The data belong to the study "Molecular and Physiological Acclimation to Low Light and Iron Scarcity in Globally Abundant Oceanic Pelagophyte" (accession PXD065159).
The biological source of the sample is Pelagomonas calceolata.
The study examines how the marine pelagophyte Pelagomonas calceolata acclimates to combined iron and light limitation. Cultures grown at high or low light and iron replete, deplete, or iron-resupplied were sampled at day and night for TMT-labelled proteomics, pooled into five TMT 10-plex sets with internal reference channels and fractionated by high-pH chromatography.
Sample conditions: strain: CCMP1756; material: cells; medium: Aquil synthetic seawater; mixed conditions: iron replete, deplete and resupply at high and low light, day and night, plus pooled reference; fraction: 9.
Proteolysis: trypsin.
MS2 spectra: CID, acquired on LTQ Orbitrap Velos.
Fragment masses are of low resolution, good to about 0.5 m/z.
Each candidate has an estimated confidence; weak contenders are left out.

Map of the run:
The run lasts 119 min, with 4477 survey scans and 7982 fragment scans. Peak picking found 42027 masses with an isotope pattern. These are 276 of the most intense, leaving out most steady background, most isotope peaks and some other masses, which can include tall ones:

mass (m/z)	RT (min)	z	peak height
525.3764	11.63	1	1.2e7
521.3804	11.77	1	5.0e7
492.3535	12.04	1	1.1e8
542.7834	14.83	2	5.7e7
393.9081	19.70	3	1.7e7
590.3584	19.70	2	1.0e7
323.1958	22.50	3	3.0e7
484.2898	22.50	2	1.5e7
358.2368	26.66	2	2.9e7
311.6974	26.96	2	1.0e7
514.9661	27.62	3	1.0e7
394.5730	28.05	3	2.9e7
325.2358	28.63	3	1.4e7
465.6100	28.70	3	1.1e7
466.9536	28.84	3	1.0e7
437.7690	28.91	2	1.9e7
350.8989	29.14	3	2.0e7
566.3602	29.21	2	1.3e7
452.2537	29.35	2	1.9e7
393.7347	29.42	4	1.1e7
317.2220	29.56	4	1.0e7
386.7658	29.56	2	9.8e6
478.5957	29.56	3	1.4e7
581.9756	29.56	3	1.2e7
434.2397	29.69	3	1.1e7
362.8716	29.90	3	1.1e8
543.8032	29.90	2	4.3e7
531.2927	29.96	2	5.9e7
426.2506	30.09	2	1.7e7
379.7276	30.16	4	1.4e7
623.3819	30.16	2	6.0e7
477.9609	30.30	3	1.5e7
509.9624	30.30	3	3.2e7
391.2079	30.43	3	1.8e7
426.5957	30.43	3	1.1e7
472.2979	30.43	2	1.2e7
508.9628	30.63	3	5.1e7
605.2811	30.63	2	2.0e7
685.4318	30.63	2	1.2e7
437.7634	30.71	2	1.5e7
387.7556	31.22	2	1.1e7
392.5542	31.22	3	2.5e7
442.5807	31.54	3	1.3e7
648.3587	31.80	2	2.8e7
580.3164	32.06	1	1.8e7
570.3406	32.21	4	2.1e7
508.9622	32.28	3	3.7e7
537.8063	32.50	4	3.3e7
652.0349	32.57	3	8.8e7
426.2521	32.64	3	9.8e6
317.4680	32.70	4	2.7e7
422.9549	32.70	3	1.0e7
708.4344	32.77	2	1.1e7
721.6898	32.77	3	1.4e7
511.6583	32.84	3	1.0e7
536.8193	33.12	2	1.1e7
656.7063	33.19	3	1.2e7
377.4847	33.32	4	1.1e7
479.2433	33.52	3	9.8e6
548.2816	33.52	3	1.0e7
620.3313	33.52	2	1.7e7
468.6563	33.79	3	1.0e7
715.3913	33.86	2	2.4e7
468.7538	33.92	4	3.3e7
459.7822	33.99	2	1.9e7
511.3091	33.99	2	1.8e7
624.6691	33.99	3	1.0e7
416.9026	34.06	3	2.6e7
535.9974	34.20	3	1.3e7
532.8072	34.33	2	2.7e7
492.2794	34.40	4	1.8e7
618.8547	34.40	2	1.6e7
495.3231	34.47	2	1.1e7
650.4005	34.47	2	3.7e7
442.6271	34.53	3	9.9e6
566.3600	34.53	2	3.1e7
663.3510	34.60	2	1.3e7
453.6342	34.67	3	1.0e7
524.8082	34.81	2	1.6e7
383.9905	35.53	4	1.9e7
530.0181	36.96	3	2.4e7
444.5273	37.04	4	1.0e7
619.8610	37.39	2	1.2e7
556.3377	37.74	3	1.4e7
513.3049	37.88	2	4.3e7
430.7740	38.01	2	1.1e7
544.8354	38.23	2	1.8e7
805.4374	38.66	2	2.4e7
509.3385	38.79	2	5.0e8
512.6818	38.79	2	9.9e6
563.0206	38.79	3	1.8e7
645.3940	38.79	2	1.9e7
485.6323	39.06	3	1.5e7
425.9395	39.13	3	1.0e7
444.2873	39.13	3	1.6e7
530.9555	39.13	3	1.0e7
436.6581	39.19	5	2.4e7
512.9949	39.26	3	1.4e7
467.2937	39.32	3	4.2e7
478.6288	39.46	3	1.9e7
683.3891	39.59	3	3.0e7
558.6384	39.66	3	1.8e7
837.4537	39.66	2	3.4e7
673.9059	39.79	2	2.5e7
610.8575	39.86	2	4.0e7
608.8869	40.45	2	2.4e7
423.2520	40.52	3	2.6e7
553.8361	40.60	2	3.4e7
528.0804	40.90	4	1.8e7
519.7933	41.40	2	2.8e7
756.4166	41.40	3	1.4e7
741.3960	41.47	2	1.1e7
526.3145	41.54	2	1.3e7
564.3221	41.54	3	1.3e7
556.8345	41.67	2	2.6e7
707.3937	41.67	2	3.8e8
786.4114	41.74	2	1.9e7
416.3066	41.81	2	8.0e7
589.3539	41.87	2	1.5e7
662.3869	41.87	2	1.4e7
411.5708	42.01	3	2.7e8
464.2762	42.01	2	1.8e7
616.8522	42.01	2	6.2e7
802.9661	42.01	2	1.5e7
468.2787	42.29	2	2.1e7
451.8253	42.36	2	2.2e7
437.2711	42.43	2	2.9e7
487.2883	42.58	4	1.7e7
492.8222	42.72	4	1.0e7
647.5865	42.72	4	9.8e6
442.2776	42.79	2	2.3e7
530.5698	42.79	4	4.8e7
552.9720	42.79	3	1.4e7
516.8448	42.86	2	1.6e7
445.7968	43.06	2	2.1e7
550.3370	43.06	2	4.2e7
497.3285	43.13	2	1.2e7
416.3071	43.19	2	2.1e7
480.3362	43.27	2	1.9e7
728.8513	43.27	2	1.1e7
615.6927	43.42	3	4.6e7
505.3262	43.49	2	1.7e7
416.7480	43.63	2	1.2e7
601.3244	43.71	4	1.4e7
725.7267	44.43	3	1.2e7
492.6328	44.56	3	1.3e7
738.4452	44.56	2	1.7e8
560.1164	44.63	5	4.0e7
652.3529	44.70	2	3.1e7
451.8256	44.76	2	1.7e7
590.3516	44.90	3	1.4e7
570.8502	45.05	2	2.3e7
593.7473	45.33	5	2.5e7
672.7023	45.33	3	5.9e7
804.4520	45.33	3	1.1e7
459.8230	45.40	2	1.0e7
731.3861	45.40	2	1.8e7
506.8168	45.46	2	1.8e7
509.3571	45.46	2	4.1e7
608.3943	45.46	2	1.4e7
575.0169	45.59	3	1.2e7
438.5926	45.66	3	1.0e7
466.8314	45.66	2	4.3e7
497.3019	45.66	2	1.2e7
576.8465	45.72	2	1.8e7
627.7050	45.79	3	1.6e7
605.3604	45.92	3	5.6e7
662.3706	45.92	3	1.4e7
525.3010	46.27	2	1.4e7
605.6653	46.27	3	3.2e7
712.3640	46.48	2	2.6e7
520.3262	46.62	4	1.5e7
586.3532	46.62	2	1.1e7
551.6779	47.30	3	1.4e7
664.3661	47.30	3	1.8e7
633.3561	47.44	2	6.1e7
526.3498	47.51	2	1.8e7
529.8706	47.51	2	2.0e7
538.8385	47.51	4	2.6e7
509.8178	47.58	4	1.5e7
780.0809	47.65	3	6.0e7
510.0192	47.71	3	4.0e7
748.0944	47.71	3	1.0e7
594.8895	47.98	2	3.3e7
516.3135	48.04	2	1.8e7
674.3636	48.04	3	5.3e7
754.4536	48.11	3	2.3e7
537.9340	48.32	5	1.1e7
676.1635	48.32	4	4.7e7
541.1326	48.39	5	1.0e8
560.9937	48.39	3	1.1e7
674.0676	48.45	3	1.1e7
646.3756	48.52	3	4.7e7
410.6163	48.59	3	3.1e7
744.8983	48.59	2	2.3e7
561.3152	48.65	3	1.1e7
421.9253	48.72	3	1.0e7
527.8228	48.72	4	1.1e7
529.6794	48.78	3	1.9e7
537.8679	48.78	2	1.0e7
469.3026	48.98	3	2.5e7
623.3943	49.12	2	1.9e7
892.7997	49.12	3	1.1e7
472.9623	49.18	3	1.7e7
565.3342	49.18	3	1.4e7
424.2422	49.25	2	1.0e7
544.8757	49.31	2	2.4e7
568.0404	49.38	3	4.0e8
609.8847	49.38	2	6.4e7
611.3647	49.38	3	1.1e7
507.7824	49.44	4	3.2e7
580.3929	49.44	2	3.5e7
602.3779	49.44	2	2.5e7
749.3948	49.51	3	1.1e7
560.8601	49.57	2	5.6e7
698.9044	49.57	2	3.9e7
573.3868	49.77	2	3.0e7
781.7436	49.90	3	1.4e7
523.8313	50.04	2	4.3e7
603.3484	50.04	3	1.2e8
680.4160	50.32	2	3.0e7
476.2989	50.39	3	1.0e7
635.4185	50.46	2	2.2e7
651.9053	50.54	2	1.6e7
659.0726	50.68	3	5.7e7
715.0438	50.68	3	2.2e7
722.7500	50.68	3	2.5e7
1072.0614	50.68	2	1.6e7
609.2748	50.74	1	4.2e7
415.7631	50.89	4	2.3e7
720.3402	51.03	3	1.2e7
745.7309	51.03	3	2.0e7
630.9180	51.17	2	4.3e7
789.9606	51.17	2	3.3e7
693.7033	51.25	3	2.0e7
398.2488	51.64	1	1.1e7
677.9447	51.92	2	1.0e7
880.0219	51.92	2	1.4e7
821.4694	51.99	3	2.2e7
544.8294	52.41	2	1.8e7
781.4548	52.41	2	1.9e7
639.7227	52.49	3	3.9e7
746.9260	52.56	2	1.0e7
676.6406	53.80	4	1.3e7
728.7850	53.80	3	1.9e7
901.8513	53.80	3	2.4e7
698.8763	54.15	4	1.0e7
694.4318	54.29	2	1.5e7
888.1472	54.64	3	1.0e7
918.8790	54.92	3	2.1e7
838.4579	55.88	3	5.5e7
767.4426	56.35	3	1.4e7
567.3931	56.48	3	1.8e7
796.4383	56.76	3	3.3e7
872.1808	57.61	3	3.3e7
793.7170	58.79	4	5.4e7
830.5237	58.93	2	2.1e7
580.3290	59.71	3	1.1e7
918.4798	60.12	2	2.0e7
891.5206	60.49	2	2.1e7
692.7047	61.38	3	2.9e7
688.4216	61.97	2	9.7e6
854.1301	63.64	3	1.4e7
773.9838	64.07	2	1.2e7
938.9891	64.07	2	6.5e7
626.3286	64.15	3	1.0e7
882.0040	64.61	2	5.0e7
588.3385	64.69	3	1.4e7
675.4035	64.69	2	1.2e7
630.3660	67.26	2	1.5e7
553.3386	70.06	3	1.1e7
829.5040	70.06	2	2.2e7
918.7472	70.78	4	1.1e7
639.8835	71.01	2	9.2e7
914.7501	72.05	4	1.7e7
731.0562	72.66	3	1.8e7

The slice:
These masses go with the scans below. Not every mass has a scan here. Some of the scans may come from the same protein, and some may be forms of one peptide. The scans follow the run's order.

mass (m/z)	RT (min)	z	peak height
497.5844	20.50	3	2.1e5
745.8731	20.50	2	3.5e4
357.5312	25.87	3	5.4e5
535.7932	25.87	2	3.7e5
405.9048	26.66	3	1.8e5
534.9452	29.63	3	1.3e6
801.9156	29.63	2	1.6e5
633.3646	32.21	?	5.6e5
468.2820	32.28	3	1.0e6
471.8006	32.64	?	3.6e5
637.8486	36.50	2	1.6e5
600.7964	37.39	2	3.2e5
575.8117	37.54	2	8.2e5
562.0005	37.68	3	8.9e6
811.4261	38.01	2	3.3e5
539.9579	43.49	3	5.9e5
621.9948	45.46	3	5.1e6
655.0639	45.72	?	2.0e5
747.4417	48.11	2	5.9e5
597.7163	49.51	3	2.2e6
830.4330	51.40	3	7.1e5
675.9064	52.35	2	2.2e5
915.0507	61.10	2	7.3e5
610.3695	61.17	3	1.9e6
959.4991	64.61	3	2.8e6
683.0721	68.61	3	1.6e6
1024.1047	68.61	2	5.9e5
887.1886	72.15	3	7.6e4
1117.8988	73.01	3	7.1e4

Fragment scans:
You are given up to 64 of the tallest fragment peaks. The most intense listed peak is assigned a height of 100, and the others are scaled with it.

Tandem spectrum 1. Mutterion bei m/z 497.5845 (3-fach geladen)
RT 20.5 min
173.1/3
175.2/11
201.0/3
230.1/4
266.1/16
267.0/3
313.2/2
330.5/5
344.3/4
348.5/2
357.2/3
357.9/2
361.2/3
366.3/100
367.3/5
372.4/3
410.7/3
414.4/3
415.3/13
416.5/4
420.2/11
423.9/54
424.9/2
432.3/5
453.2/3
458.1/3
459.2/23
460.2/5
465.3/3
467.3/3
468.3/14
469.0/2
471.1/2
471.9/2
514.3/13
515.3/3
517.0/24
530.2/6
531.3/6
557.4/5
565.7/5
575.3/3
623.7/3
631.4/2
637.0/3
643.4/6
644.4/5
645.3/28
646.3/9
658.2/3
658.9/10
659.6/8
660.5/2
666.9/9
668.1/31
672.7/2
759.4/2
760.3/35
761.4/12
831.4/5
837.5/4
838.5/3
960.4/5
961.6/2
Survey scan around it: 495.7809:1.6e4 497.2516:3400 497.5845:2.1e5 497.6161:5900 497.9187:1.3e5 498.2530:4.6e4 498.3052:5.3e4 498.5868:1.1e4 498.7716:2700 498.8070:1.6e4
Ion assignments: y1 +R (175.2), y3 +TR (432.3), y6 2+ +AEV (366.3), y7 2+ +D (423.9), y9 2+ +AD (517.0), b1 +[+229.1629]-N (344.3), b2 +D (459.2), b4 +AD (645.3), b5 +D (760.3), b6 +A (831.4), b7 +E (960.4), b10 2+ +VTR (658.9), y2-H2O (313.2), y4-NH3 (514.3), b2 isotope (460.2), y4-NH3 isotope (515.3), b4 isotope (646.3), b5 isotope (761.4)
Call: [+229.1629]-NDADDAEVTRR
Certainty: 99%
Source protein: cGMP-dependent protein kinase (PCAL00307_LOCUS21404, A0A7S4A749)

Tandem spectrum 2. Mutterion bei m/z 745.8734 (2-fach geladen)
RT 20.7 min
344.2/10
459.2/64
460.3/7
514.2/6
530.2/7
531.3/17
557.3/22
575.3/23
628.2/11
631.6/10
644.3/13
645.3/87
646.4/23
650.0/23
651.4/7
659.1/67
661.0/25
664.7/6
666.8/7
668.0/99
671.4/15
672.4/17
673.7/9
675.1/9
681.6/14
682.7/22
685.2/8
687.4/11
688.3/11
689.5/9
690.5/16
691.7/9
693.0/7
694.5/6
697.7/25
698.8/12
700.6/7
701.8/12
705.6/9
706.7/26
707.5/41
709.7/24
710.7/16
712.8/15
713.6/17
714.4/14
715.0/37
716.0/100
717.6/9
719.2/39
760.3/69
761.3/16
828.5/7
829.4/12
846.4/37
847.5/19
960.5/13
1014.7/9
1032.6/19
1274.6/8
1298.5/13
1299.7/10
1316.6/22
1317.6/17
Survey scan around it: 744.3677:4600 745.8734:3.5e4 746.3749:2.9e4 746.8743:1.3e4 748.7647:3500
Same neutral mass as scan 1, in a different charge state and at about the same time. Recurring here: scan 1's b1, b2, b4, b5, b7 and b10 2+.
Ion assignments: y4 (531.3), y7 +DAE (846.4), y9 +AD (1032.6), b1 +[+229.1629]-N (344.2), b2 +D (459.2), b3 +A (530.2), b4 +D (645.3), b5 +D (760.3), b7 +AE (960.5), b10 +VTR (1316.6), b10 2+ (659.1), y4-NH3 (514.2), y6-NH3 (714.4), y7-H2O (828.5), y7-NH3 (829.4), b4-NH3 (628.2), b10-H2O (1298.5), b2 isotope (460.3), b4 isotope (646.4), b5 isotope (761.3), y7 isotope (847.5), b10-H2O isotope (1299.7), b10 isotope (1317.6)
Call: [+229.1629]-NDADDAEVTRR
Certainty: 99%
Source protein: cGMP-dependent protein kinase (PCAL00307_LOCUS21404, A0A7S4A749)

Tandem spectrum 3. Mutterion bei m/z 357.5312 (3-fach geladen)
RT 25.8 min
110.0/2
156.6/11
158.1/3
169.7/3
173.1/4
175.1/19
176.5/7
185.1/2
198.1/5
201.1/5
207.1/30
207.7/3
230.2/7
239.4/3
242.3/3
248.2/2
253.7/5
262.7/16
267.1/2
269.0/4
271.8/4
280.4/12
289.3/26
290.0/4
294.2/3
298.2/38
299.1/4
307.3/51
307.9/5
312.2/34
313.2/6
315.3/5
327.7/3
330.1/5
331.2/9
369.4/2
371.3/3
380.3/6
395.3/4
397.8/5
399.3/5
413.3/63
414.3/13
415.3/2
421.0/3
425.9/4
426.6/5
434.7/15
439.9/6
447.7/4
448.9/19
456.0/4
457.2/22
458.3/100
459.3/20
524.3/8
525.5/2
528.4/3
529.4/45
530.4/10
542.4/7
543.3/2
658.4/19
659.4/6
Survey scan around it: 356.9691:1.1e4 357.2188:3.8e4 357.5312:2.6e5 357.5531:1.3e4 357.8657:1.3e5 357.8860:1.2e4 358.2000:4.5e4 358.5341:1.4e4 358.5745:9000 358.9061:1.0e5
Ion assignments: y1 +R (175.1), y2 +H (312.2), y2 2+ (156.6), y3 +T (413.3), y3 2+ (207.1), y4 +E (542.4), y5 2+ +A (307.3), b2 +[+229.1629]-LD (458.3), b3 +A (529.4), b4 +E (658.4), b6 2+ +TH (448.9), y2-H2O (294.2), y3-H2O (395.3), y4-H2O (524.3), y4-H2O 2+ (262.7), y5-H2O 2+ (298.2), a1 (315.3), imm(H) (110.0), y3 isotope (414.3), b2 isotope (459.3), y4-H2O isotope (525.5), b3 isotope (530.4), y4 isotope (543.3), b4 isotope (659.4)
Call: [+229.1629]-LDAETHR
Certainty: 99%
Source protein: Uncharacterized protein (PECAL_5P28350, A0A8J2X437)

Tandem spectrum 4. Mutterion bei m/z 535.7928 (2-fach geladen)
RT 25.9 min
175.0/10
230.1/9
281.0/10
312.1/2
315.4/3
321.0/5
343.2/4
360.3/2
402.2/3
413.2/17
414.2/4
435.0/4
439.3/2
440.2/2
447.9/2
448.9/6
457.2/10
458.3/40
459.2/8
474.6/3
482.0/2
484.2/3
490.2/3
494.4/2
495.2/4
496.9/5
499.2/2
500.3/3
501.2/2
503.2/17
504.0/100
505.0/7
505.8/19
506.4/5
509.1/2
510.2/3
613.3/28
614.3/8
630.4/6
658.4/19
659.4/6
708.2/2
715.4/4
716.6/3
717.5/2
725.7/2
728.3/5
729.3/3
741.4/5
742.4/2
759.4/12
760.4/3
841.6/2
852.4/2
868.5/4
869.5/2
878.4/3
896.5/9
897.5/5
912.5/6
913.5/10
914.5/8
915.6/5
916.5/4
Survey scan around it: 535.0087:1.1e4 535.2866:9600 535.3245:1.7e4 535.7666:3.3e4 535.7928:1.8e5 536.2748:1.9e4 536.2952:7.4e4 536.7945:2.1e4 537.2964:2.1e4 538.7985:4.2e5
Same neutral mass as scan 3, at another charge and at about the same time. The peaks in common include that scan's b2, b4, y1, y2 and y3.
Ion assignments: y1 +R (175.0), y2 +H (312.1), y3 +T (413.2), y5 +AE (613.3), y6 +D (728.3), b1 +[+229.1629]-L (343.2), b2 +D (458.3), b4 +AE (658.4), b5 +T (759.4), b6 +H (896.5), b5-H2O (741.4), b6-H2O (878.4), a4 (630.4), a6 (868.5), y3 isotope (414.2), b2 isotope (459.2), y5 isotope (614.3), b4 isotope (659.4), b5 isotope (760.4), b6 isotope (897.5)
Call: [+229.1629]-LDAETHR
Certainty: 95%
Source protein: Uncharacterized protein (PECAL_5P28350, A0A8J2X437)

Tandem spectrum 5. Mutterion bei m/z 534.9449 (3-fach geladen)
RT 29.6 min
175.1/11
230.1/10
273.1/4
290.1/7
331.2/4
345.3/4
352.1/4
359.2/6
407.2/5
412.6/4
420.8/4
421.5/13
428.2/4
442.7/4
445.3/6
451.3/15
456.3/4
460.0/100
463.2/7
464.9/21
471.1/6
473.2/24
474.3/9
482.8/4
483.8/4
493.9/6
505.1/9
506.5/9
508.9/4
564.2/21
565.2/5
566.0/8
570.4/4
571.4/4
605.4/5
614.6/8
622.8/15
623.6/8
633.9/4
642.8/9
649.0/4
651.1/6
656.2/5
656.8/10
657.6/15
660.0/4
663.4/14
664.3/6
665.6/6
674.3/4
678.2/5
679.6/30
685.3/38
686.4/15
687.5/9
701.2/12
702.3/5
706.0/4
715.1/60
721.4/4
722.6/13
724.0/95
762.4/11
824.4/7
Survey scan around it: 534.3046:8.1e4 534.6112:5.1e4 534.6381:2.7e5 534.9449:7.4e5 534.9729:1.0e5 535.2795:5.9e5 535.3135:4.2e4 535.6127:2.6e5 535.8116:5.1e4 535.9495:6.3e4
Ion assignments: y1 +R (175.1), y4 +C[+57.0215]GA (463.2), y5 +T (564.2), y6 +V (663.4), y7 +V (762.4), y8 2+ +R (460.0), y10 2+ +PD (566.0), y11 2+ +N (622.8), b1 +[+229.1629]-E (359.2), b2 +N (473.2), b3 +P (570.4), b4 +D (685.3), b5 2+ +R (421.5), b10 2+ (679.6), b11 2+ +A (715.1), b2-NH3 (456.3), b5-NH3 (824.4), b2 isotope (474.3), y5 isotope (565.2), y6 isotope (664.3), b4 isotope (686.4)
Call: [+229.1629]-ENPDRVVTC[+57.0215]GAR
Certainty: 99%
Source protein: Cilia- and flagella-associated protein 52 (PCAL00307_LOCUS17362, A0A7S4A334)

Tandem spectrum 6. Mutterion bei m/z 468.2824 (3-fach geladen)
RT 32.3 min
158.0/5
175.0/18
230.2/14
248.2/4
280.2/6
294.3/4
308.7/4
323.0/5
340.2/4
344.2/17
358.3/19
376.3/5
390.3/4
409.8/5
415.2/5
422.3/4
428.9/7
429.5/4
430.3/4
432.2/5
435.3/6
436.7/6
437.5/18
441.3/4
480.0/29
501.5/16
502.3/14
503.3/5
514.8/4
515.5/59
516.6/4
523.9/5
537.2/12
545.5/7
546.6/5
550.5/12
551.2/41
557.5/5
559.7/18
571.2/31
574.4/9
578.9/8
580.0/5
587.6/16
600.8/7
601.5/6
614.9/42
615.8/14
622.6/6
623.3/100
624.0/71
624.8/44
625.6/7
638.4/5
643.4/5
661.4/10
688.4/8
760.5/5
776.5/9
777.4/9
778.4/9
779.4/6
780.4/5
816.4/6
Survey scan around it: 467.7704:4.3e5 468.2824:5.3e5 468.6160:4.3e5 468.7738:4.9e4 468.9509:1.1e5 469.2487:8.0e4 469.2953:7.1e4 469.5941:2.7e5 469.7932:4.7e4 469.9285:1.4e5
Ion assignments: y1 +R (175.0), y6 (688.4), y8 +GA (816.4), b1 +[+229.1629]-K[+229.1629] (587.6), b3 2+ +GA (358.3), b5 2+ +WG (480.0), b6 2+ +A (515.5), b7 2+ +A (551.2), b8 2+ +Q (614.9)
Call: [+229.1629]-K[+229.1629]GAWGAAQR
Certainty: 99%
Source protein: Uncharacterized protein (PCAL00307_LOCUS5076, A0A7S3ZPA9)

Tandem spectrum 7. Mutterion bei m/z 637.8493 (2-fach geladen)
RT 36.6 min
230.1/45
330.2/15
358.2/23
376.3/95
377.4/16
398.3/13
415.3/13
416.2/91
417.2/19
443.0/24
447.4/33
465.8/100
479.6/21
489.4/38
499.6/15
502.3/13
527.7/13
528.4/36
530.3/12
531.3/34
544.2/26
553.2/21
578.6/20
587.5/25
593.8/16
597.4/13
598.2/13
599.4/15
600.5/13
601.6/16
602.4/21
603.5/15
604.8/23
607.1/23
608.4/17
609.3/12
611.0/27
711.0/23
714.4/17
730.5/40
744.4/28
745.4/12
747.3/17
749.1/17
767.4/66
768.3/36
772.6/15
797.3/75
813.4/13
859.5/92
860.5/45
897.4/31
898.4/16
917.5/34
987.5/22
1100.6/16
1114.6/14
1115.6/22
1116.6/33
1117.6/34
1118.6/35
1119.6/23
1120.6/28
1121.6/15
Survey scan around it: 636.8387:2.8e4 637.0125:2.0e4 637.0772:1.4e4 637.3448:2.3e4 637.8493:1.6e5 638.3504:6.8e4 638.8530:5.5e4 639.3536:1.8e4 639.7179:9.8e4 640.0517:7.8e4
Ion assignments: y3 +QLR (416.2), y4 +D (531.3), y6 +SE (747.3), y7 +L (860.5), y8 +G (917.5), b1 +[+229.1629]-Q (358.2), b2 +G (415.3), b3 +L (528.4), b5 +SE (744.4), b6 +D (859.5), b7 +Q (987.5), b8 +L (1100.6), b4-H2O (597.4), a1 (330.2), b2-NH3 or y3-H2O (398.3), y3 isotope (417.2), b5 isotope (745.4)
Call: [+229.1629]-QGLSEDQLR
Certainty: 99%
Source protein: PIH1D1/2/3 CS-like domain-containing protein (PECAL_2P28310, A0A8J2WW31)

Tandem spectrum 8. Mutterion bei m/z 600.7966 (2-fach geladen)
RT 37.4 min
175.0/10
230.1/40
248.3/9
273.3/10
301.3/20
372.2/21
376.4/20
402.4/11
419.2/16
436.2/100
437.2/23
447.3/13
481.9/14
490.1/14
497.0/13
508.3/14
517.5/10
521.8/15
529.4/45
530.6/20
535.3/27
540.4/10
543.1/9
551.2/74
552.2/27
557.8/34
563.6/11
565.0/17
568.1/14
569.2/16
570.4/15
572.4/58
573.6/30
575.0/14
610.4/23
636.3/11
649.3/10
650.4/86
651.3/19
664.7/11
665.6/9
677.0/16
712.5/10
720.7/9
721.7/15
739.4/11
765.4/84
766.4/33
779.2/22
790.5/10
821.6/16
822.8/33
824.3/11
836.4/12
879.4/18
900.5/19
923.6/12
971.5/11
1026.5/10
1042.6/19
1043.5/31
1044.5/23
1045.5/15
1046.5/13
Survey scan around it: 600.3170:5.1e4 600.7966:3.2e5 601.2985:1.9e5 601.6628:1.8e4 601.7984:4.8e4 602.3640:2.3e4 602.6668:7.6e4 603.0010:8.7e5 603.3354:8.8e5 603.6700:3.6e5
Ion assignments: y1 +R (175.0), y3 +NF (436.2), y4 +D (551.2), y7 +AYD (900.5), b1 +[+229.1629]-A (301.3), b2 +A (372.2), b3 +Y (535.3), b4 +D (650.4), b5 +D (765.4), b6 +N (879.4), b7 +F (1026.5), a1 (273.3), y3 isotope (437.2), y4 isotope (552.2), b4 isotope (651.3), b5 isotope (766.4)
Call: [+229.1629]-AAYDDNFR
Certainty: 99%
Source protein: Uncharacterized protein (PECAL_2P27130, A0A8J2SKW7)

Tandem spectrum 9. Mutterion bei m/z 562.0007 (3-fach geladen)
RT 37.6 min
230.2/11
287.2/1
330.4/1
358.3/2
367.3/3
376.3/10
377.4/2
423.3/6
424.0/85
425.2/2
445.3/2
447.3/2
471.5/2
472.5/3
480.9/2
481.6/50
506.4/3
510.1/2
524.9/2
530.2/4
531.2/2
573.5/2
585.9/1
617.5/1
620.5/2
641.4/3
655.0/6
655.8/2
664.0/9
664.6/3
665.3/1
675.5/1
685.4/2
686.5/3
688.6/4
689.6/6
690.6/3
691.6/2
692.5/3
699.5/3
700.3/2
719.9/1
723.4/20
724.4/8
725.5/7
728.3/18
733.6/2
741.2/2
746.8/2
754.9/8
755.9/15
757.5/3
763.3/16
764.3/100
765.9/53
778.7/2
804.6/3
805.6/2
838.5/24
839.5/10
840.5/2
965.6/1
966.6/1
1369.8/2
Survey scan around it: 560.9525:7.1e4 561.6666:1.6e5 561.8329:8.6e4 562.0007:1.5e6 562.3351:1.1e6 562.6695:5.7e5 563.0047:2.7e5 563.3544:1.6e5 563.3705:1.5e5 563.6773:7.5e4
Ion assignments: y1 +K[+229.1629] (376.3), y2 +K[+229.1629] (733.6), y2 2+ (367.3), y3 2+ +I (424.0), y4 2+ +D (481.6), y7 2+ +SYD (664.0), y8 2+ +A (699.5), b2 +[+229.1629]-GA (358.3), b3 +S (445.3), b5 +YD (723.4), b6 +D (838.5), y4-H2O 2+ (472.5), y1 isotope (377.4), b5 isotope (724.4), b6 isotope (839.5)
Call: [+229.1629]-GASYDDIK[+229.1629]K[+229.1629]
Certainty: 99%
Source protein: glyceraldehyde-3-phosphate dehydrogenase (phosphorylating) (PECAL_3P12750, A0A8J2WJN6)

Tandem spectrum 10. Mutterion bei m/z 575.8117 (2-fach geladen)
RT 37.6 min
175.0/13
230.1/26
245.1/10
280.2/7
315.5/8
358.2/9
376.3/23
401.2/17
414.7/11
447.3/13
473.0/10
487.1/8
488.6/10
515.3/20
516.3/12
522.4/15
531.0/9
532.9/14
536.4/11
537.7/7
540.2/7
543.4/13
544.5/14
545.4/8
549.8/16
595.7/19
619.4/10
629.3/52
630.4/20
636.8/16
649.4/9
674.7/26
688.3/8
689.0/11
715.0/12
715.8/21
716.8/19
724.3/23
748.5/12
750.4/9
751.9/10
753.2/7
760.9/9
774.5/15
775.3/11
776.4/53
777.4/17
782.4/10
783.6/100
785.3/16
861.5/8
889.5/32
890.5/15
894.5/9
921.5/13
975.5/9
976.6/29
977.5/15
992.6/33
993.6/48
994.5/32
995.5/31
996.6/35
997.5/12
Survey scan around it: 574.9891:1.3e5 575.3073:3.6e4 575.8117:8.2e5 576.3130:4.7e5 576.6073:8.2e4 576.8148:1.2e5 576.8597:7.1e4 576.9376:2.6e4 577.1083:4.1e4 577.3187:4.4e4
Ion assignments: y1 +R (175.0), y4 +FLS (522.4), y6 +NN (750.4), b2 +[+229.1629]-GN (401.2), b3 +N (515.3), b4 +N (629.3), b5 +F (776.4), b6 +L (889.5), b7 +S (976.6), y2-NH3 (245.1), y3-NH3 (358.2), a3 (487.1), a6 (861.5), b4 isotope (630.4), b5 isotope (777.4), b6 isotope (890.5), b7 isotope (977.5)
Call: [+229.1629]-GNNNFLSR
Certainty: 99%
Source protein: PsbP C-terminal domain-containing protein (PCAL00307_LOCUS4700, A0A7S3ZNX3)

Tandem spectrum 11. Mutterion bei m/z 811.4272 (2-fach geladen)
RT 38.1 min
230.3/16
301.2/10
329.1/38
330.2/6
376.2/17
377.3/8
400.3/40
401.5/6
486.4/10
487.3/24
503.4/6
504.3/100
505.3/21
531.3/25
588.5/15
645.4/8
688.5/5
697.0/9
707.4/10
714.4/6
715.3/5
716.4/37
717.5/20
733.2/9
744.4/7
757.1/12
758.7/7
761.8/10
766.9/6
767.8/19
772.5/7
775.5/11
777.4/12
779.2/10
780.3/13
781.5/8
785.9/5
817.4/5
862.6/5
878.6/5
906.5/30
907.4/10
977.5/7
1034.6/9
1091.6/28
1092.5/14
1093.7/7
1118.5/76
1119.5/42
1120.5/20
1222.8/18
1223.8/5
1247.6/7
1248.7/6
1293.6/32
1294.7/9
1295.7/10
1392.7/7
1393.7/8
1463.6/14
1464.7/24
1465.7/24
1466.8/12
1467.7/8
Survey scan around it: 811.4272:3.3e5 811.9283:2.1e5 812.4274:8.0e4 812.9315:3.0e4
Ion assignments: y1 +K[+229.1629] (376.2), y2 +Q (504.3), y4 +PD (716.4), y5 +T (817.4), y6 +C[+57.0215] (977.5), y7 +G (1034.6), y8 +G (1091.6), y10 +AM (1293.6), b1 +[+229.1629]-V (329.1), b2 +A (400.3), b3 +M (531.3), b4 +G (588.5), b5 +G (645.4), b7 +C[+57.0215]T (906.5), b9 +PD (1118.5), y2-H2O (486.4), y2-NH3 (487.3), a1 (301.2), a3 (503.4), a6 (777.4), b2 isotope (401.5), y2 isotope (505.3), y4 isotope (717.5), b7 isotope (907.4), y8 isotope (1092.5), b9 isotope (1119.5), y10 isotope (1294.7)
Call: [+229.1629]-VAMGGC[+57.0215]TPDQK[+229.1629]
Certainty: 99%
Source protein: FAD-binding FR-type domain-containing protein (PECAL_5P05560, A0A8J2SMM4)

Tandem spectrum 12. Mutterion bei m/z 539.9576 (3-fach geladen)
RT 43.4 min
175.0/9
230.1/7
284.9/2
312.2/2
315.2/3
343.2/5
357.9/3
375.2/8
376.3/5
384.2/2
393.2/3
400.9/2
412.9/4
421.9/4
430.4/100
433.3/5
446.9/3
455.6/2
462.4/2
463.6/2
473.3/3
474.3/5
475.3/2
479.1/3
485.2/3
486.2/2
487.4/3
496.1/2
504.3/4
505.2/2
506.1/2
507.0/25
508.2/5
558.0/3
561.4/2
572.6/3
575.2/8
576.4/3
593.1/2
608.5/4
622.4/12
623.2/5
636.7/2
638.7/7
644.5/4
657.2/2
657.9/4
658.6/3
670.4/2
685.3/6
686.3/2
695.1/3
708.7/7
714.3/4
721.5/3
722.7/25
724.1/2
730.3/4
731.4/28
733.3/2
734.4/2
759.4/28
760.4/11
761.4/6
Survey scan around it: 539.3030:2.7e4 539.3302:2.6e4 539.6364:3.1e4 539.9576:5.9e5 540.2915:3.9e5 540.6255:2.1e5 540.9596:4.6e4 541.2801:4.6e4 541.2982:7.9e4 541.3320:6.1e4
Ion assignments: y1 +R (175.0), y3 +AE (375.2), y4 +E (504.3), y5 +A (575.2), y8 2+ +GAR (430.4), b1 +[+229.1629]-L (343.2), b2 +M (474.3), b4 +GL (644.5), b5 +D (759.4), b10 2+ (622.4), b11 2+ +A (657.9), b12 2+ +E (722.7), y6 or a5 (731.4), b2 isotope (475.3), y5 isotope (576.4), b5 isotope (760.4)
Call: [+229.1629]-LMGLDGARAEAER
Certainty: 99%
Source protein: glyceraldehyde-3-phosphate dehydrogenase (phosphorylating) (PECAL_3P12750, A0A8J2WJN6)

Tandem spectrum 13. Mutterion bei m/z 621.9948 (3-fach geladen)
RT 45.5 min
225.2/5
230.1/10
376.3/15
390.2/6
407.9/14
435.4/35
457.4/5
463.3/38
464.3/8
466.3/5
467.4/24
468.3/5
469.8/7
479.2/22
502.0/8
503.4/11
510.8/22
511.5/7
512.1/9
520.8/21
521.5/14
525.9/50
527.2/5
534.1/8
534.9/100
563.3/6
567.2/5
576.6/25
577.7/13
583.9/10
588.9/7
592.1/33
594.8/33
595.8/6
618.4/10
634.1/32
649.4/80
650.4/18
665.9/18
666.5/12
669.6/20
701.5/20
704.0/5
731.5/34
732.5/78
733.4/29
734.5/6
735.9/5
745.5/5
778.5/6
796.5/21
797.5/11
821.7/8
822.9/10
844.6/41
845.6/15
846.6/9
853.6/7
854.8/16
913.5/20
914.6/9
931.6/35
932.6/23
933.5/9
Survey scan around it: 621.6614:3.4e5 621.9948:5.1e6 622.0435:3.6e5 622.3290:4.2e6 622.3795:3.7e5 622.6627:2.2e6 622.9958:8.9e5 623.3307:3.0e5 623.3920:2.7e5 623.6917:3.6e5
Ion assignments: y1 +K[+229.1629] (376.3), y2 +S (463.3), y4 +DA (649.4), y5 +M[+15.9949] (796.5), y6 2+ +H (467.4), y7 2+ +S (510.8), b1 +[+229.1629]-C[+57.0215] (390.2), b2 +L (503.4), b3 +D (618.4), b4 +L (731.5), b5 +I (844.6), b6 +S (931.6), b6 2+ (466.3), b7 2+ +H (534.9), b9 2+ +M[+15.9949]D (665.9), b10 2+ +A (701.5), y5-H2O (778.5), b6-H2O (913.5), b6-H2O 2+ (457.4), b7-H2O 2+ (525.9), b11-H2O 2+ (735.9), y2 isotope (464.3), y4 isotope (650.4), y5 isotope (797.5), b5 isotope (845.6), b6-H2O isotope (914.6), b6 isotope (932.6)
Call: [+229.1629]-C[+57.0215]LDLISHM[+15.9949]DASK[+229.1629]
Certainty: 99%
Source protein: glyceraldehyde-3-phosphate dehydrogenase (phosphorylating) (PECAL_3P12750, A0A8J2WJN6)

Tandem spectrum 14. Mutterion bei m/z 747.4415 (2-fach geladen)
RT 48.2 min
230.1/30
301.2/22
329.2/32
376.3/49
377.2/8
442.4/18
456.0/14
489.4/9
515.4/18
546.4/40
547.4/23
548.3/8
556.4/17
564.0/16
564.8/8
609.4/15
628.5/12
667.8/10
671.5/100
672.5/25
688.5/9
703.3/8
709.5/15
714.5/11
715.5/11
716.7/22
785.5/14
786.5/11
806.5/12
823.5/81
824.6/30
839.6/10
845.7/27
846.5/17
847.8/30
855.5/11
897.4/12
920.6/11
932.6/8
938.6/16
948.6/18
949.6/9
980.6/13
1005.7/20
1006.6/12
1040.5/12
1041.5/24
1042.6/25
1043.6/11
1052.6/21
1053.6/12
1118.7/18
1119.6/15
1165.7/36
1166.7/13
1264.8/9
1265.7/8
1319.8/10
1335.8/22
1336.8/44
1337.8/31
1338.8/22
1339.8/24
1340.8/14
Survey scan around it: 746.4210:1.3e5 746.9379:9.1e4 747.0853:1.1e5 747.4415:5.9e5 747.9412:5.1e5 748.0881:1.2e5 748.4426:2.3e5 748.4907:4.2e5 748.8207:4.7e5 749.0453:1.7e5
Ion assignments: y1 +K[+229.1629] (376.3), y2 +I (489.4), y3 +G (546.4), y4 +Y (709.5), y5 +N (823.5), y6 +D (938.6), y7 +N (1052.6), y8 +I (1165.7), b1 +[+229.1629]-V (329.2), b2 +I (442.4), b3 +N (556.4), b4 +D (671.5), b5 +N (785.5), b6 +Y (948.6), b7 +G (1005.7), b8 +I (1118.7), y5-NH3 (806.5), a1 (301.2), y6-H2O or a6 (920.6), y1 isotope (377.2), b4 isotope (672.5), y5 isotope (824.6), b6 isotope (949.6), b7 isotope (1006.6), y7 isotope (1053.6), b8 isotope (1119.6), y8 isotope (1166.7)
Call: [+229.1629]-VINDNYGIK[+229.1629]
Certainty: 99%
Source protein: glyceraldehyde-3-phosphate dehydrogenase (phosphorylating) (PECAL_3P12750, A0A8J2WJN6)

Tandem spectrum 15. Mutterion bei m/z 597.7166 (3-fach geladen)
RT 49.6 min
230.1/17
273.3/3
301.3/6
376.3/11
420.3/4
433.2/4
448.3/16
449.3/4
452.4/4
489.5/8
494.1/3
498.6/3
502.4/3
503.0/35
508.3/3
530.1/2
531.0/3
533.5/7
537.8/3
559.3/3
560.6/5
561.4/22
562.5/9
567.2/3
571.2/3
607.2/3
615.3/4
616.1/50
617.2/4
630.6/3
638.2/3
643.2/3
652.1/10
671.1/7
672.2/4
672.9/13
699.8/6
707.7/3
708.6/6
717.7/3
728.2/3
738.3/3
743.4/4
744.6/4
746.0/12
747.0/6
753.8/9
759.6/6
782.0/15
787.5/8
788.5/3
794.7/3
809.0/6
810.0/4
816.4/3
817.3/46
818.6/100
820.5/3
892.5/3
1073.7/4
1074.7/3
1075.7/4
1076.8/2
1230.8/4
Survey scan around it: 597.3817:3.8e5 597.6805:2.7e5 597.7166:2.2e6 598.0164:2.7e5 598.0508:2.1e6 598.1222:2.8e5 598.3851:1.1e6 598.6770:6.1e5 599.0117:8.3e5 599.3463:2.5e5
Ion assignments: y1 +K[+229.1629] (376.3), y2 +L (489.5), y4 2+ +GK[+229.1629] (452.4), y5 2+ +T (503.0), y7 +PE (1230.8), y7 2+ (616.1), y8 2+ +L (672.9), y9 2+ +F (746.0), b1 +[+229.1629]-A (301.3), b2 +F (448.3), b3 +L (561.4), b5 +PE (787.5), b8 2+ +TGK[+229.1629] (652.1), b9 2+ +L (708.6), a1 (273.3), a2 (420.3), b2 isotope (449.3), b3 isotope (562.5), b5 isotope (788.5)
Call: [+229.1629]-AFLPETGK[+229.1629]LK[+229.1629]
Certainty: 99%
Source protein: Cilia- and flagella-associated protein 52 (PCAL00307_LOCUS17362, A0A7S4A334)

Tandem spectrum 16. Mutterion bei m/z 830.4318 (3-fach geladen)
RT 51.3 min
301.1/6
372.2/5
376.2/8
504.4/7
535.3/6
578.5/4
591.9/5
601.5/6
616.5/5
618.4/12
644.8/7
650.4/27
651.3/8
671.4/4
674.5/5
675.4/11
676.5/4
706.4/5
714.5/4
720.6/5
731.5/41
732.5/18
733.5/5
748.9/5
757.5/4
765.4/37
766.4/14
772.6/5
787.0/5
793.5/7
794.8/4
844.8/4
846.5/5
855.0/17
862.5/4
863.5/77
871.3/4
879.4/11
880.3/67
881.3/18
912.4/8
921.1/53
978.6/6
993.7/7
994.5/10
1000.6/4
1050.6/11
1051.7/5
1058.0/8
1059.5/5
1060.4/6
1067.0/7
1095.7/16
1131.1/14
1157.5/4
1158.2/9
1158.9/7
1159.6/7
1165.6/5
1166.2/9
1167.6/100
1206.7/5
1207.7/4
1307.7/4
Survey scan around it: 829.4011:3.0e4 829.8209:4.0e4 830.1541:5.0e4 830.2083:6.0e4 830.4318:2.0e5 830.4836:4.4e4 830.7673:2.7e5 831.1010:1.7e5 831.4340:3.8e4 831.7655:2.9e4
Compared with scan 8, this peptide measures about 1288.69 Da heavier. Shared peaks include that scan's b2, b3, b4, b5 and b6.
Ion assignments: y1 +K[+229.1629] (376.2), y2 +Q (504.4), y3 +N (618.4), y4 +I (731.5), y5 +D (846.5), y7 +GF (1050.6), y9 +GV (1206.7), y10 +T (1307.7), y13 2+ +NFR (863.5), y16 2+ +YDD (1059.5), b2 +[+229.1629]-AA (372.2), b3 +Y (535.3), b4 +D (650.4), b5 +D (765.4), b6 +N (879.4), b8 2+ +FR (591.9), b11 2+ +TGV (720.6), b12 2+ +G (748.9), b14 2+ +FD (880.3), y4-NH3 (714.5), b6-NH3 (862.5), b8-NH3 (1165.6), b4 isotope (651.3), b5 isotope (766.4), y7 isotope (1051.7), y9 isotope (1207.7)
Call: [+229.1629]-AAYDDNFRTGVGFDINQK[+229.1629]
Certainty: 99%
Source protein: Uncharacterized protein (PECAL_2P27130, A0A8J2SKW7)

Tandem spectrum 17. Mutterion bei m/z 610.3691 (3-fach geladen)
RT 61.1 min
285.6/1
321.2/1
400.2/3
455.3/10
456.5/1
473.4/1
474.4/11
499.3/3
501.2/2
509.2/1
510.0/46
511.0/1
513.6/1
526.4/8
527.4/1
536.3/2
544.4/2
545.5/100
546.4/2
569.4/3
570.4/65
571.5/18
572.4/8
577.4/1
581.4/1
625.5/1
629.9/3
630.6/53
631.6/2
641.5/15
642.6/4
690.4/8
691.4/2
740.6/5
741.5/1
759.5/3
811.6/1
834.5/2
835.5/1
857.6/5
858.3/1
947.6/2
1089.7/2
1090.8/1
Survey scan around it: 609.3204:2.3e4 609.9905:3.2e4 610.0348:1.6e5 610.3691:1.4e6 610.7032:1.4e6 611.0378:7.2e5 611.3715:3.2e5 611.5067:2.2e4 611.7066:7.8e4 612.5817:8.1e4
Ion assignments: y3 +PK[+229.1629]P (570.4), y4 +A (641.5), y5 +V (740.6), y9 2+ (526.4), b4 (690.4), b6 +SG (834.5), b7 +I (947.6), b7 2+ (474.4), b8 2+ +A (510.0), b9 +A (1089.7), b9 2+ (545.5), b11 2+ +VA (630.6), b13 2+ +PK[+229.1629] (857.6), y2-H2O (455.3), b5-H2O (759.5), y2-H2O isotope (456.5), y3 isotope (571.5), y4 isotope (642.6), b4 isotope (691.4), y5 isotope (741.5), b6 isotope (835.5), b9 isotope (1090.8)
Call: [+229.1629]-AEFISGIAAVAPK[+229.1629]P
Certainty: 99%
Source protein: Triosephosphate isomerase (PCAL00307_LOCUS16101, A0A7S4EAR8)

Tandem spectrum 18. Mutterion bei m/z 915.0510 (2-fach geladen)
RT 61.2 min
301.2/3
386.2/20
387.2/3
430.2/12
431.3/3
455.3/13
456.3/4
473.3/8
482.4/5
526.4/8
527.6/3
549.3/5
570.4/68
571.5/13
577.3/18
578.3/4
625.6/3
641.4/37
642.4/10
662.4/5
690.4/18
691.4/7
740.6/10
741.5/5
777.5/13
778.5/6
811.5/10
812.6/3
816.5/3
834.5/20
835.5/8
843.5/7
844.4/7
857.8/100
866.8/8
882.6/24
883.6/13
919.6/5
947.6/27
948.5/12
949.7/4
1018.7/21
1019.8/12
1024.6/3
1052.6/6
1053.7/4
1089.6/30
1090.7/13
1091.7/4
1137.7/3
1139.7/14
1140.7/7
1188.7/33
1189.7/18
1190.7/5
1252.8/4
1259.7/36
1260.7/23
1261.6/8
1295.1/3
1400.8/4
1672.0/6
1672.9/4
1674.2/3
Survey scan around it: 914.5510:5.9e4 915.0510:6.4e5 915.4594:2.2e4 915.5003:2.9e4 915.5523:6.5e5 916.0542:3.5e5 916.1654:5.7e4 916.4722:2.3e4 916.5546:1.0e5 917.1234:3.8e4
Same neutral mass as scan 17, at another charge and at about the same time. Shared peaks include that scan's b4, b6, b7, b9, b13 2+, y3, y4 and y5.
Ion assignments: y2 +K[+229.1629]P (473.3), y3 +P (570.4), y4 +A (641.4), y5 +V (740.6), y6 +A (811.5), y7 +A (882.6), y9 +GI (1052.6), y10 +S (1139.7), y11 +I (1252.8), b1 +[+229.1629]-A (301.2), b2 +E (430.2), b3 +F (577.3), b4 +I (690.4), b5 +S (777.5), b6 +G (834.5), b7 +I (947.6), b8 +A (1018.7), b9 +A (1089.6), b10 +V (1188.7), b11 +A (1259.7), b13 2+ +PK[+229.1629] (857.8), y2-H2O (455.3), b6-H2O (816.5), a3 (549.3), a4 (662.4), a7 (919.6), b2 isotope (431.3), y3 isotope (571.5), b3 isotope (578.3), y4 isotope (642.4), b4 isotope (691.4), y5 isotope (741.5), b5 isotope (778.5), y6 isotope (812.6), b6 isotope (835.5), y7 isotope (883.6), b7 isotope (948.5), b8 isotope (1019.8), y9 isotope (1053.7), b9 isotope (1090.7), y10 isotope (1140.7), b10 isotope (1189.7), b11 isotope (1260.7)
Call: [+229.1629]-AEFISGIAAVAPK[+229.1629]P
Certainty: 99%
Source protein: Triosephosphate isomerase (PCAL00307_LOCUS16101, A0A7S4EAR8)

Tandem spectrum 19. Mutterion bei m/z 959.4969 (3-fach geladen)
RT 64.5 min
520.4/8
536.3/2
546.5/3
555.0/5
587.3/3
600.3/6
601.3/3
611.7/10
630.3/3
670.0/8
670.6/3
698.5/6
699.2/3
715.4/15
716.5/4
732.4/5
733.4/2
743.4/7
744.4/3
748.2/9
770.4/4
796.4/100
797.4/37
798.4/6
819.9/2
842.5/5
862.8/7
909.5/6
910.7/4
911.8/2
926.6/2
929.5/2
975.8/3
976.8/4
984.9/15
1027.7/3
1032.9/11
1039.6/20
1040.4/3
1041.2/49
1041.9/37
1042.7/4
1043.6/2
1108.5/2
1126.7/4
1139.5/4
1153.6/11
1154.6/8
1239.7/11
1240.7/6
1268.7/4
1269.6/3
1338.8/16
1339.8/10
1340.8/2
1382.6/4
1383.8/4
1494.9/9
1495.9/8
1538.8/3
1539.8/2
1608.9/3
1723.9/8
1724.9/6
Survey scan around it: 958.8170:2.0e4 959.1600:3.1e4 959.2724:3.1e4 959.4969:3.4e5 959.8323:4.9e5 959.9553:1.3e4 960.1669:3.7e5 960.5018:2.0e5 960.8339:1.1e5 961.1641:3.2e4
Ion assignments: y4 (600.3), y5 +V (699.2), y6 +P (796.4), y9 +PFI (1153.6), y10 +D (1268.7), y11 +N (1382.6), y13 +GV (1538.8), y18 2+ (1032.9), b5 (715.4), b7 +PN (926.6), b8 +I (1039.6), b8 2+ (520.4), b9 +S (1126.7), b10 +I (1239.7), b11 +V (1338.8), b11 2+ (670.0), b13 +GV (1494.9), b13 2+ (748.2), b14 +N (1608.9), b15 +D (1723.9), b15 2+ (862.8), b17 2+ +PF (984.9), b18 2+ +I (1041.2), b5 isotope (716.5), y6 isotope (797.4), b8 isotope (1040.4), y9 isotope (1154.6), b10 isotope (1240.7), y10 isotope (1269.6), b11 isotope (1339.8), b13 isotope (1495.9), y13 isotope (1539.8), b15 isotope (1724.9)
Call: [+229.1629]-AAQTNPNISIVGVNDPFIPVDYM[+15.9949]R
Certainty: 99%
Source protein: glyceraldehyde-3-phosphate dehydrogenase (phosphorylating) (PECAL_3P12750, A0A8J2WJN6)

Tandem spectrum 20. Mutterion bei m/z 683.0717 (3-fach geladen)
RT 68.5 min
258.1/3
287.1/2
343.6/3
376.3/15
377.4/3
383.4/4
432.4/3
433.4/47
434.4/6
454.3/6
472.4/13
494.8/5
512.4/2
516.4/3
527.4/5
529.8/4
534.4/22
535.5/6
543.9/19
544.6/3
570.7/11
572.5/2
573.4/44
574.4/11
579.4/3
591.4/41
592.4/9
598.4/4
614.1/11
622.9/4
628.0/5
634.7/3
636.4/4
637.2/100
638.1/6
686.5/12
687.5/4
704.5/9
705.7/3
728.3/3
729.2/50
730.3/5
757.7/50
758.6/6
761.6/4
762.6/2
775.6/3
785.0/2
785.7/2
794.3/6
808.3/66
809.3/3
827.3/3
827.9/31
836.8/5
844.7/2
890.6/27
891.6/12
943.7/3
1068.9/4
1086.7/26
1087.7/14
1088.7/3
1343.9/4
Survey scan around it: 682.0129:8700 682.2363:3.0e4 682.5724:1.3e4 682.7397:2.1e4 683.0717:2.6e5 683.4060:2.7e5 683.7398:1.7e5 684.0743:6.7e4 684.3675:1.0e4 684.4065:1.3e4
Ion assignments: y1 +K[+229.1629] (376.3), y2 +G (433.4), y3 +T (534.4), y4 +G (591.4), y5 +I (704.5), y6 +A (775.6), y9 2+ +PVW (579.4), b3 +[+229.1629]-IAI (527.4), b4 +A (598.4), b5 +Y (761.6), b6 +E (890.6), b8 +PV (1086.7), b8 2+ (543.9), b9 2+ +W (637.2), b10 +A (1343.9), b11 2+ +I (729.2), b12 2+ +G (757.7), b13 2+ +T (808.3), b14 2+ +G (836.8), y3-H2O (516.4), y4-H2O (573.4), y5-H2O (686.5), y7-H2O 2+ (472.4), b9-H2O 2+ (628.0), y1 isotope (377.4), y2 isotope (434.4), y3 isotope (535.5), y4 isotope (592.4), y5 isotope (705.7), b5 isotope (762.6), b6 isotope (891.6), b8 isotope (1087.7)
Call: [+229.1629]-IAIAYEPVWAIGTGK[+229.1629]
Certainty: 99%
Source protein: Triosephosphate isomerase (PCAL00307_LOCUS16101, A0A7S4EAR8)

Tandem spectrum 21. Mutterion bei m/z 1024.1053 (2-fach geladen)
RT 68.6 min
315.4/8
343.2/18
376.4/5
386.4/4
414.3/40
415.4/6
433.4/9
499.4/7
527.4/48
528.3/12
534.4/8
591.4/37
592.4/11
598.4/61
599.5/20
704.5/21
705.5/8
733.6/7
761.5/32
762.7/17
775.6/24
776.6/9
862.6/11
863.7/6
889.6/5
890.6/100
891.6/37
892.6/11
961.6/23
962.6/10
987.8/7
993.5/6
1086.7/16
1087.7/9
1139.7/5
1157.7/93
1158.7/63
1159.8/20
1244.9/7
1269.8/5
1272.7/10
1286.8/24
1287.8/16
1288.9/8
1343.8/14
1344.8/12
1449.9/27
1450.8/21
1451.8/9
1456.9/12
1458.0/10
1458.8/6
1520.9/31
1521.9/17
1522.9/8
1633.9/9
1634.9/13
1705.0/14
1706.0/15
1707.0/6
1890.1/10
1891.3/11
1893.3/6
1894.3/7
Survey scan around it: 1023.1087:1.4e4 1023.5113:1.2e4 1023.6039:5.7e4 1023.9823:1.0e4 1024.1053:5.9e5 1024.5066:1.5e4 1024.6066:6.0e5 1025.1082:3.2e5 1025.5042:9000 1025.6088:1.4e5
The same neutral mass as scan 20, at another charge and at about the same time. Shared peaks include scan 20's b8, b10, y1, y2, y3, y4, y5 and y6.
Ion assignments: y1 +K[+229.1629] (376.4), y2 +G (433.4), y3 +T (534.4), y4 +G (591.4), y5 +I (704.5), y6 +A (775.6), y7 +W (961.6), y9 +PV (1157.7), y10 +E (1286.8), y11 +Y (1449.9), y12 +A (1520.9), y13 +I (1633.9), y14 +A (1705.0), b1 +[+229.1629]-I (343.2), b2 +A (414.3), b3 +I (527.4), b4 +A (598.4), b5 +Y (761.5), b6 +E (890.6), b7 +P (987.8), b8 +V (1086.7), b9 +W (1272.7), b10 +A (1343.8), b11 +I (1456.9), y9-H2O (1139.7), y10-NH3 (1269.8), a1 (315.4), a2 (386.4), a3 (499.4), a5 (733.6), a6 (862.6), b3 isotope (528.3), y4 isotope (592.4), b4 isotope (599.5), y5 isotope (705.5), b5 isotope (762.7), y6 isotope (776.6), b6 isotope (891.6), y7 isotope (962.6), b8 isotope (1087.7), y9 isotope (1158.7), y10 isotope (1287.8), b10 isotope (1344.8), y11 isotope (1450.8), b11 isotope (1458.0), y12 isotope (1521.9), y14 isotope (1706.0)
Call: [+229.1629]-IAIAYEPVWAIGTGK[+229.1629]
Certainty: 99%
Source protein: Triosephosphate isomerase (PCAL00307_LOCUS16101, A0A7S4EAR8)

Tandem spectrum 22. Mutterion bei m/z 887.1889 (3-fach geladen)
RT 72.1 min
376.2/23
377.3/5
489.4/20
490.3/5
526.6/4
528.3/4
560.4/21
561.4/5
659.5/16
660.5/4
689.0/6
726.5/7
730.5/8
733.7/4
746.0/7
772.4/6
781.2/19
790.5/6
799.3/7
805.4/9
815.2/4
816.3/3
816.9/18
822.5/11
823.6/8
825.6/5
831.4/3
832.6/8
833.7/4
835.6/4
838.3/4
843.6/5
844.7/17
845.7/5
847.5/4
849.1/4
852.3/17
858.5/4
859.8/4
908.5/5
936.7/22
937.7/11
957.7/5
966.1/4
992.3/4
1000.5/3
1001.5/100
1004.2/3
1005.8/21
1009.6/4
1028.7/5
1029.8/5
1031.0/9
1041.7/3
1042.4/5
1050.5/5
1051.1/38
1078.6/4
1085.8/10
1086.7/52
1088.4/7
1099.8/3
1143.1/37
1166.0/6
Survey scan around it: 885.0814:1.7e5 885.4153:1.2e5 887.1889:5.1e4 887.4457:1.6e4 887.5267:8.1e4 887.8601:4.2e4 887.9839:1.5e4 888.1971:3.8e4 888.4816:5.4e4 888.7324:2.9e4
Ion assignments: y1 +K[+229.1629] (376.2), y2 +L (489.4), y3 +A (560.4), y4 +V (659.5), y5 +A (730.5), y6 +N (844.7), y7 +L (957.7), y8 +A (1028.7), y9 +A (1099.8), b3 +[+229.1629]-LAN (528.3), b5 +PT (726.5), b7 +PI (936.7), b13 2+ (689.0), b15 2+ +LA (781.2), b16 2+ +A (816.9), b17 2+ +A (852.3), b20 2+ +LNA (1001.5), b23 2+ +VAL (1143.1), y1 isotope (377.3), y2 isotope (490.3), y3 isotope (561.4), y6 isotope (845.7), b7 isotope (937.7)
Call: [+229.1629]-LANPTPIPDGGGGLAAALNAVALK[+229.1629]
Certainty: 99%
Source protein: Uncharacterized protein (PECAL_2P27480, A0A8J2SD27)

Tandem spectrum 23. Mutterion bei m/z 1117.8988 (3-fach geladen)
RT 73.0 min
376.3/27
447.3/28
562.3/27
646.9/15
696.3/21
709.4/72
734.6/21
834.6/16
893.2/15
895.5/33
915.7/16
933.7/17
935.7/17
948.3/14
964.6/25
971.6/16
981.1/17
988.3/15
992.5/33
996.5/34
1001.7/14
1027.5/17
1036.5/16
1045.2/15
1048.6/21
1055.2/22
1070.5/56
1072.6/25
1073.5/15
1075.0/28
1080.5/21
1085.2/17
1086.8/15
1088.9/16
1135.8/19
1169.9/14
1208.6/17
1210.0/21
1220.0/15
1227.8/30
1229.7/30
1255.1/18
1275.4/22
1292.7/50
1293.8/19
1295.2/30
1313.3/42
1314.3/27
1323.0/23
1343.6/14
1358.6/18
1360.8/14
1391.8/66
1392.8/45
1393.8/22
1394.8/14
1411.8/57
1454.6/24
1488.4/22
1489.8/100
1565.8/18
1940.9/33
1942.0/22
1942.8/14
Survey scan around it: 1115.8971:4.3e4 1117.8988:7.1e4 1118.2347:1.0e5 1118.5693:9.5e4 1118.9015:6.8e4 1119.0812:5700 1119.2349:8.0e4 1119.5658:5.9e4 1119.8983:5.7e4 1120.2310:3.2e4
Ion assignments: y1 +K[+229.1629] (376.3), y2 +A (447.3), y3 +D (562.3), y4 +F (709.4), y6 +SV (895.5), y7 +T (996.5), y11 (1411.8), y16 2+ (981.1), y18 2+ +VV (1080.5), b6 (834.6), b10 (1292.7), b10 2+ (646.9), b13 +VSS (1565.8), b16 +DFI (1940.9), y9-H2O (1208.6), b21-H2O 2+ (1220.0), b23-H2O 2+ (1313.3), b11 or y23 2+ (1391.8), b10 isotope (1293.8), b16 isotope (1942.0)
Call: [+229.1629]-GILGYTEDDVVSSDFIGQTETSVFDAK[+229.1629]
Certainty: 90%
Source protein: glyceraldehyde-3-phosphate dehydrogenase (phosphorylating) (PECAL_3P12750, A0A8J2WJN6)

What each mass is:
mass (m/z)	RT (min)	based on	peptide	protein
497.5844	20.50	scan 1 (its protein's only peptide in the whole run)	[+229.1629]-NDADDAEVTRR	cGMP-dependent protein kinase (A0A7S4A749) (rests on one peptide)
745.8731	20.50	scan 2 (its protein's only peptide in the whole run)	[+229.1629]-NDADDAEVTRR	cGMP-dependent protein kinase (A0A7S4A749) (rests on one peptide)
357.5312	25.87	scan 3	[+229.1629]-LDAETHR	Uncharacterized protein (A0A8J2X437)
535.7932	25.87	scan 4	[+229.1629]-LDAETHR	Uncharacterized protein (A0A8J2X437)
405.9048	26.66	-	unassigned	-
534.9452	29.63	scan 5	[+229.1629]-ENPDRVVTC[+57.0215]GAR	Cilia- and flagella-associated protein 52 (A0A7S4A334)
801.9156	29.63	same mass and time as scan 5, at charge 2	[+229.1629]-ENPDRVVTC[+57.0215]GAR	Cilia- and flagella-associated protein 52 (A0A7S4A334)
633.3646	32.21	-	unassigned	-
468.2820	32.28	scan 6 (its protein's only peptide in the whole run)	[+229.1629]-K[+229.1629]GAWGAAQR	Uncharacterized protein (A0A7S3ZPA9) (rests on one peptide)
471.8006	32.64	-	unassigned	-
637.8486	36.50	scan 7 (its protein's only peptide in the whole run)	[+229.1629]-QGLSEDQLR	PIH1D1/2/3 CS-like domain-containing protein (A0A8J2WW31) (rests on one peptide)
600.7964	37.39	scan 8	[+229.1629]-AAYDDNFR	Uncharacterized protein (A0A8J2SKW7)
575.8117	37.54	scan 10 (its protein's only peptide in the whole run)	[+229.1629]-GNNNFLSR	PsbP C-terminal domain-containing protein (A0A7S3ZNX3) (rests on one peptide)
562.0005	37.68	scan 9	[+229.1629]-GASYDDIK[+229.1629]K[+229.1629]	glyceraldehyde-3-phosphate dehydrogenase (phosphorylating) (A0A8J2WJN6)
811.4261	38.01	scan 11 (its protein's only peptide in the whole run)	[+229.1629]-VAMGGC[+57.0215]TPDQK[+229.1629]	FAD-binding FR-type domain-containing protein (A0A8J2SMM4) (rests on one peptide)
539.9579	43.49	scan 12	[+229.1629]-LMGLDGARAEAER	glyceraldehyde-3-phosphate dehydrogenase (phosphorylating) (A0A8J2WJN6)
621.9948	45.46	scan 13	[+229.1629]-C[+57.0215]LDLISHM[+15.9949]DASK[+229.1629]	glyceraldehyde-3-phosphate dehydrogenase (phosphorylating) (A0A8J2WJN6)
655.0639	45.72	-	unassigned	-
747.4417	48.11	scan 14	[+229.1629]-VINDNYGIK[+229.1629]	glyceraldehyde-3-phosphate dehydrogenase (phosphorylating) (A0A8J2WJN6)
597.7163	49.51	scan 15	[+229.1629]-AFLPETGK[+229.1629]LK[+229.1629]	Cilia- and flagella-associated protein 52 (A0A7S4A334)
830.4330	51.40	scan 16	[+229.1629]-AAYDDNFRTGVGFDINQK[+229.1629]	Uncharacterized protein (A0A8J2SKW7)
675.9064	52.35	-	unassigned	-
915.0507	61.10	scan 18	[+229.1629]-AEFISGIAAVAPK[+229.1629]P	Triosephosphate isomerase (A0A7S4EAR8)
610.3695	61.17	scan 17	[+229.1629]-AEFISGIAAVAPK[+229.1629]P	Triosephosphate isomerase (A0A7S4EAR8)
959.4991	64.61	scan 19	[+229.1629]-AAQTNPNISIVGVNDPFIPVDYM[+15.9949]R	glyceraldehyde-3-phosphate dehydrogenase (phosphorylating) (A0A8J2WJN6)
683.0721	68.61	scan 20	[+229.1629]-IAIAYEPVWAIGTGK[+229.1629]	Triosephosphate isomerase (A0A7S4EAR8)
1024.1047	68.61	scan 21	[+229.1629]-IAIAYEPVWAIGTGK[+229.1629]	Triosephosphate isomerase (A0A7S4EAR8)
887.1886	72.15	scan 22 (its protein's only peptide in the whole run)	[+229.1629]-LANPTPIPDGGGGLAAALNAVALK[+229.1629]	Uncharacterized protein (A0A8J2SD27) (rests on one peptide)
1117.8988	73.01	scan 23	[+229.1629]-GILGYTEDDVVSSDFIGQTETSVFDAK[+229.1629]	glyceraldehyde-3-phosphate dehydrogenase (phosphorylating) (A0A8J2WJN6)

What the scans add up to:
- Scans 5 and 15: 2 peptides of Cilia- and flagella-associated protein 52 (PCAL00307_LOCUS17362, A0A7S4A334). These scans cover residues 186-197 and 436-445 of its 682 residues.
- Scans 8 and 16: 2 peptides of Uncharacterized protein (PECAL_2P27130, A0A8J2SKW7). These scans cover residues 173-190 of its 226 residues.
- Scans 9, 12, 13, 14, 19 and 23: 6 peptides of glyceraldehyde-3-phosphate dehydrogenase (phosphorylating) (PECAL_3P12750, A0A8J2WJN6). These scans cover residues 306-318, 372-395, 514-522, 603-611, 623-649 and 675-686 of its 686 residues.
- Scans 17, 18, 20 and 21: 2 peptides of Triosephosphate isomerase (PCAL00307_LOCUS16101, A0A7S4EAR8). These scans cover residues 199-213 and 277-290 of its 290 residues.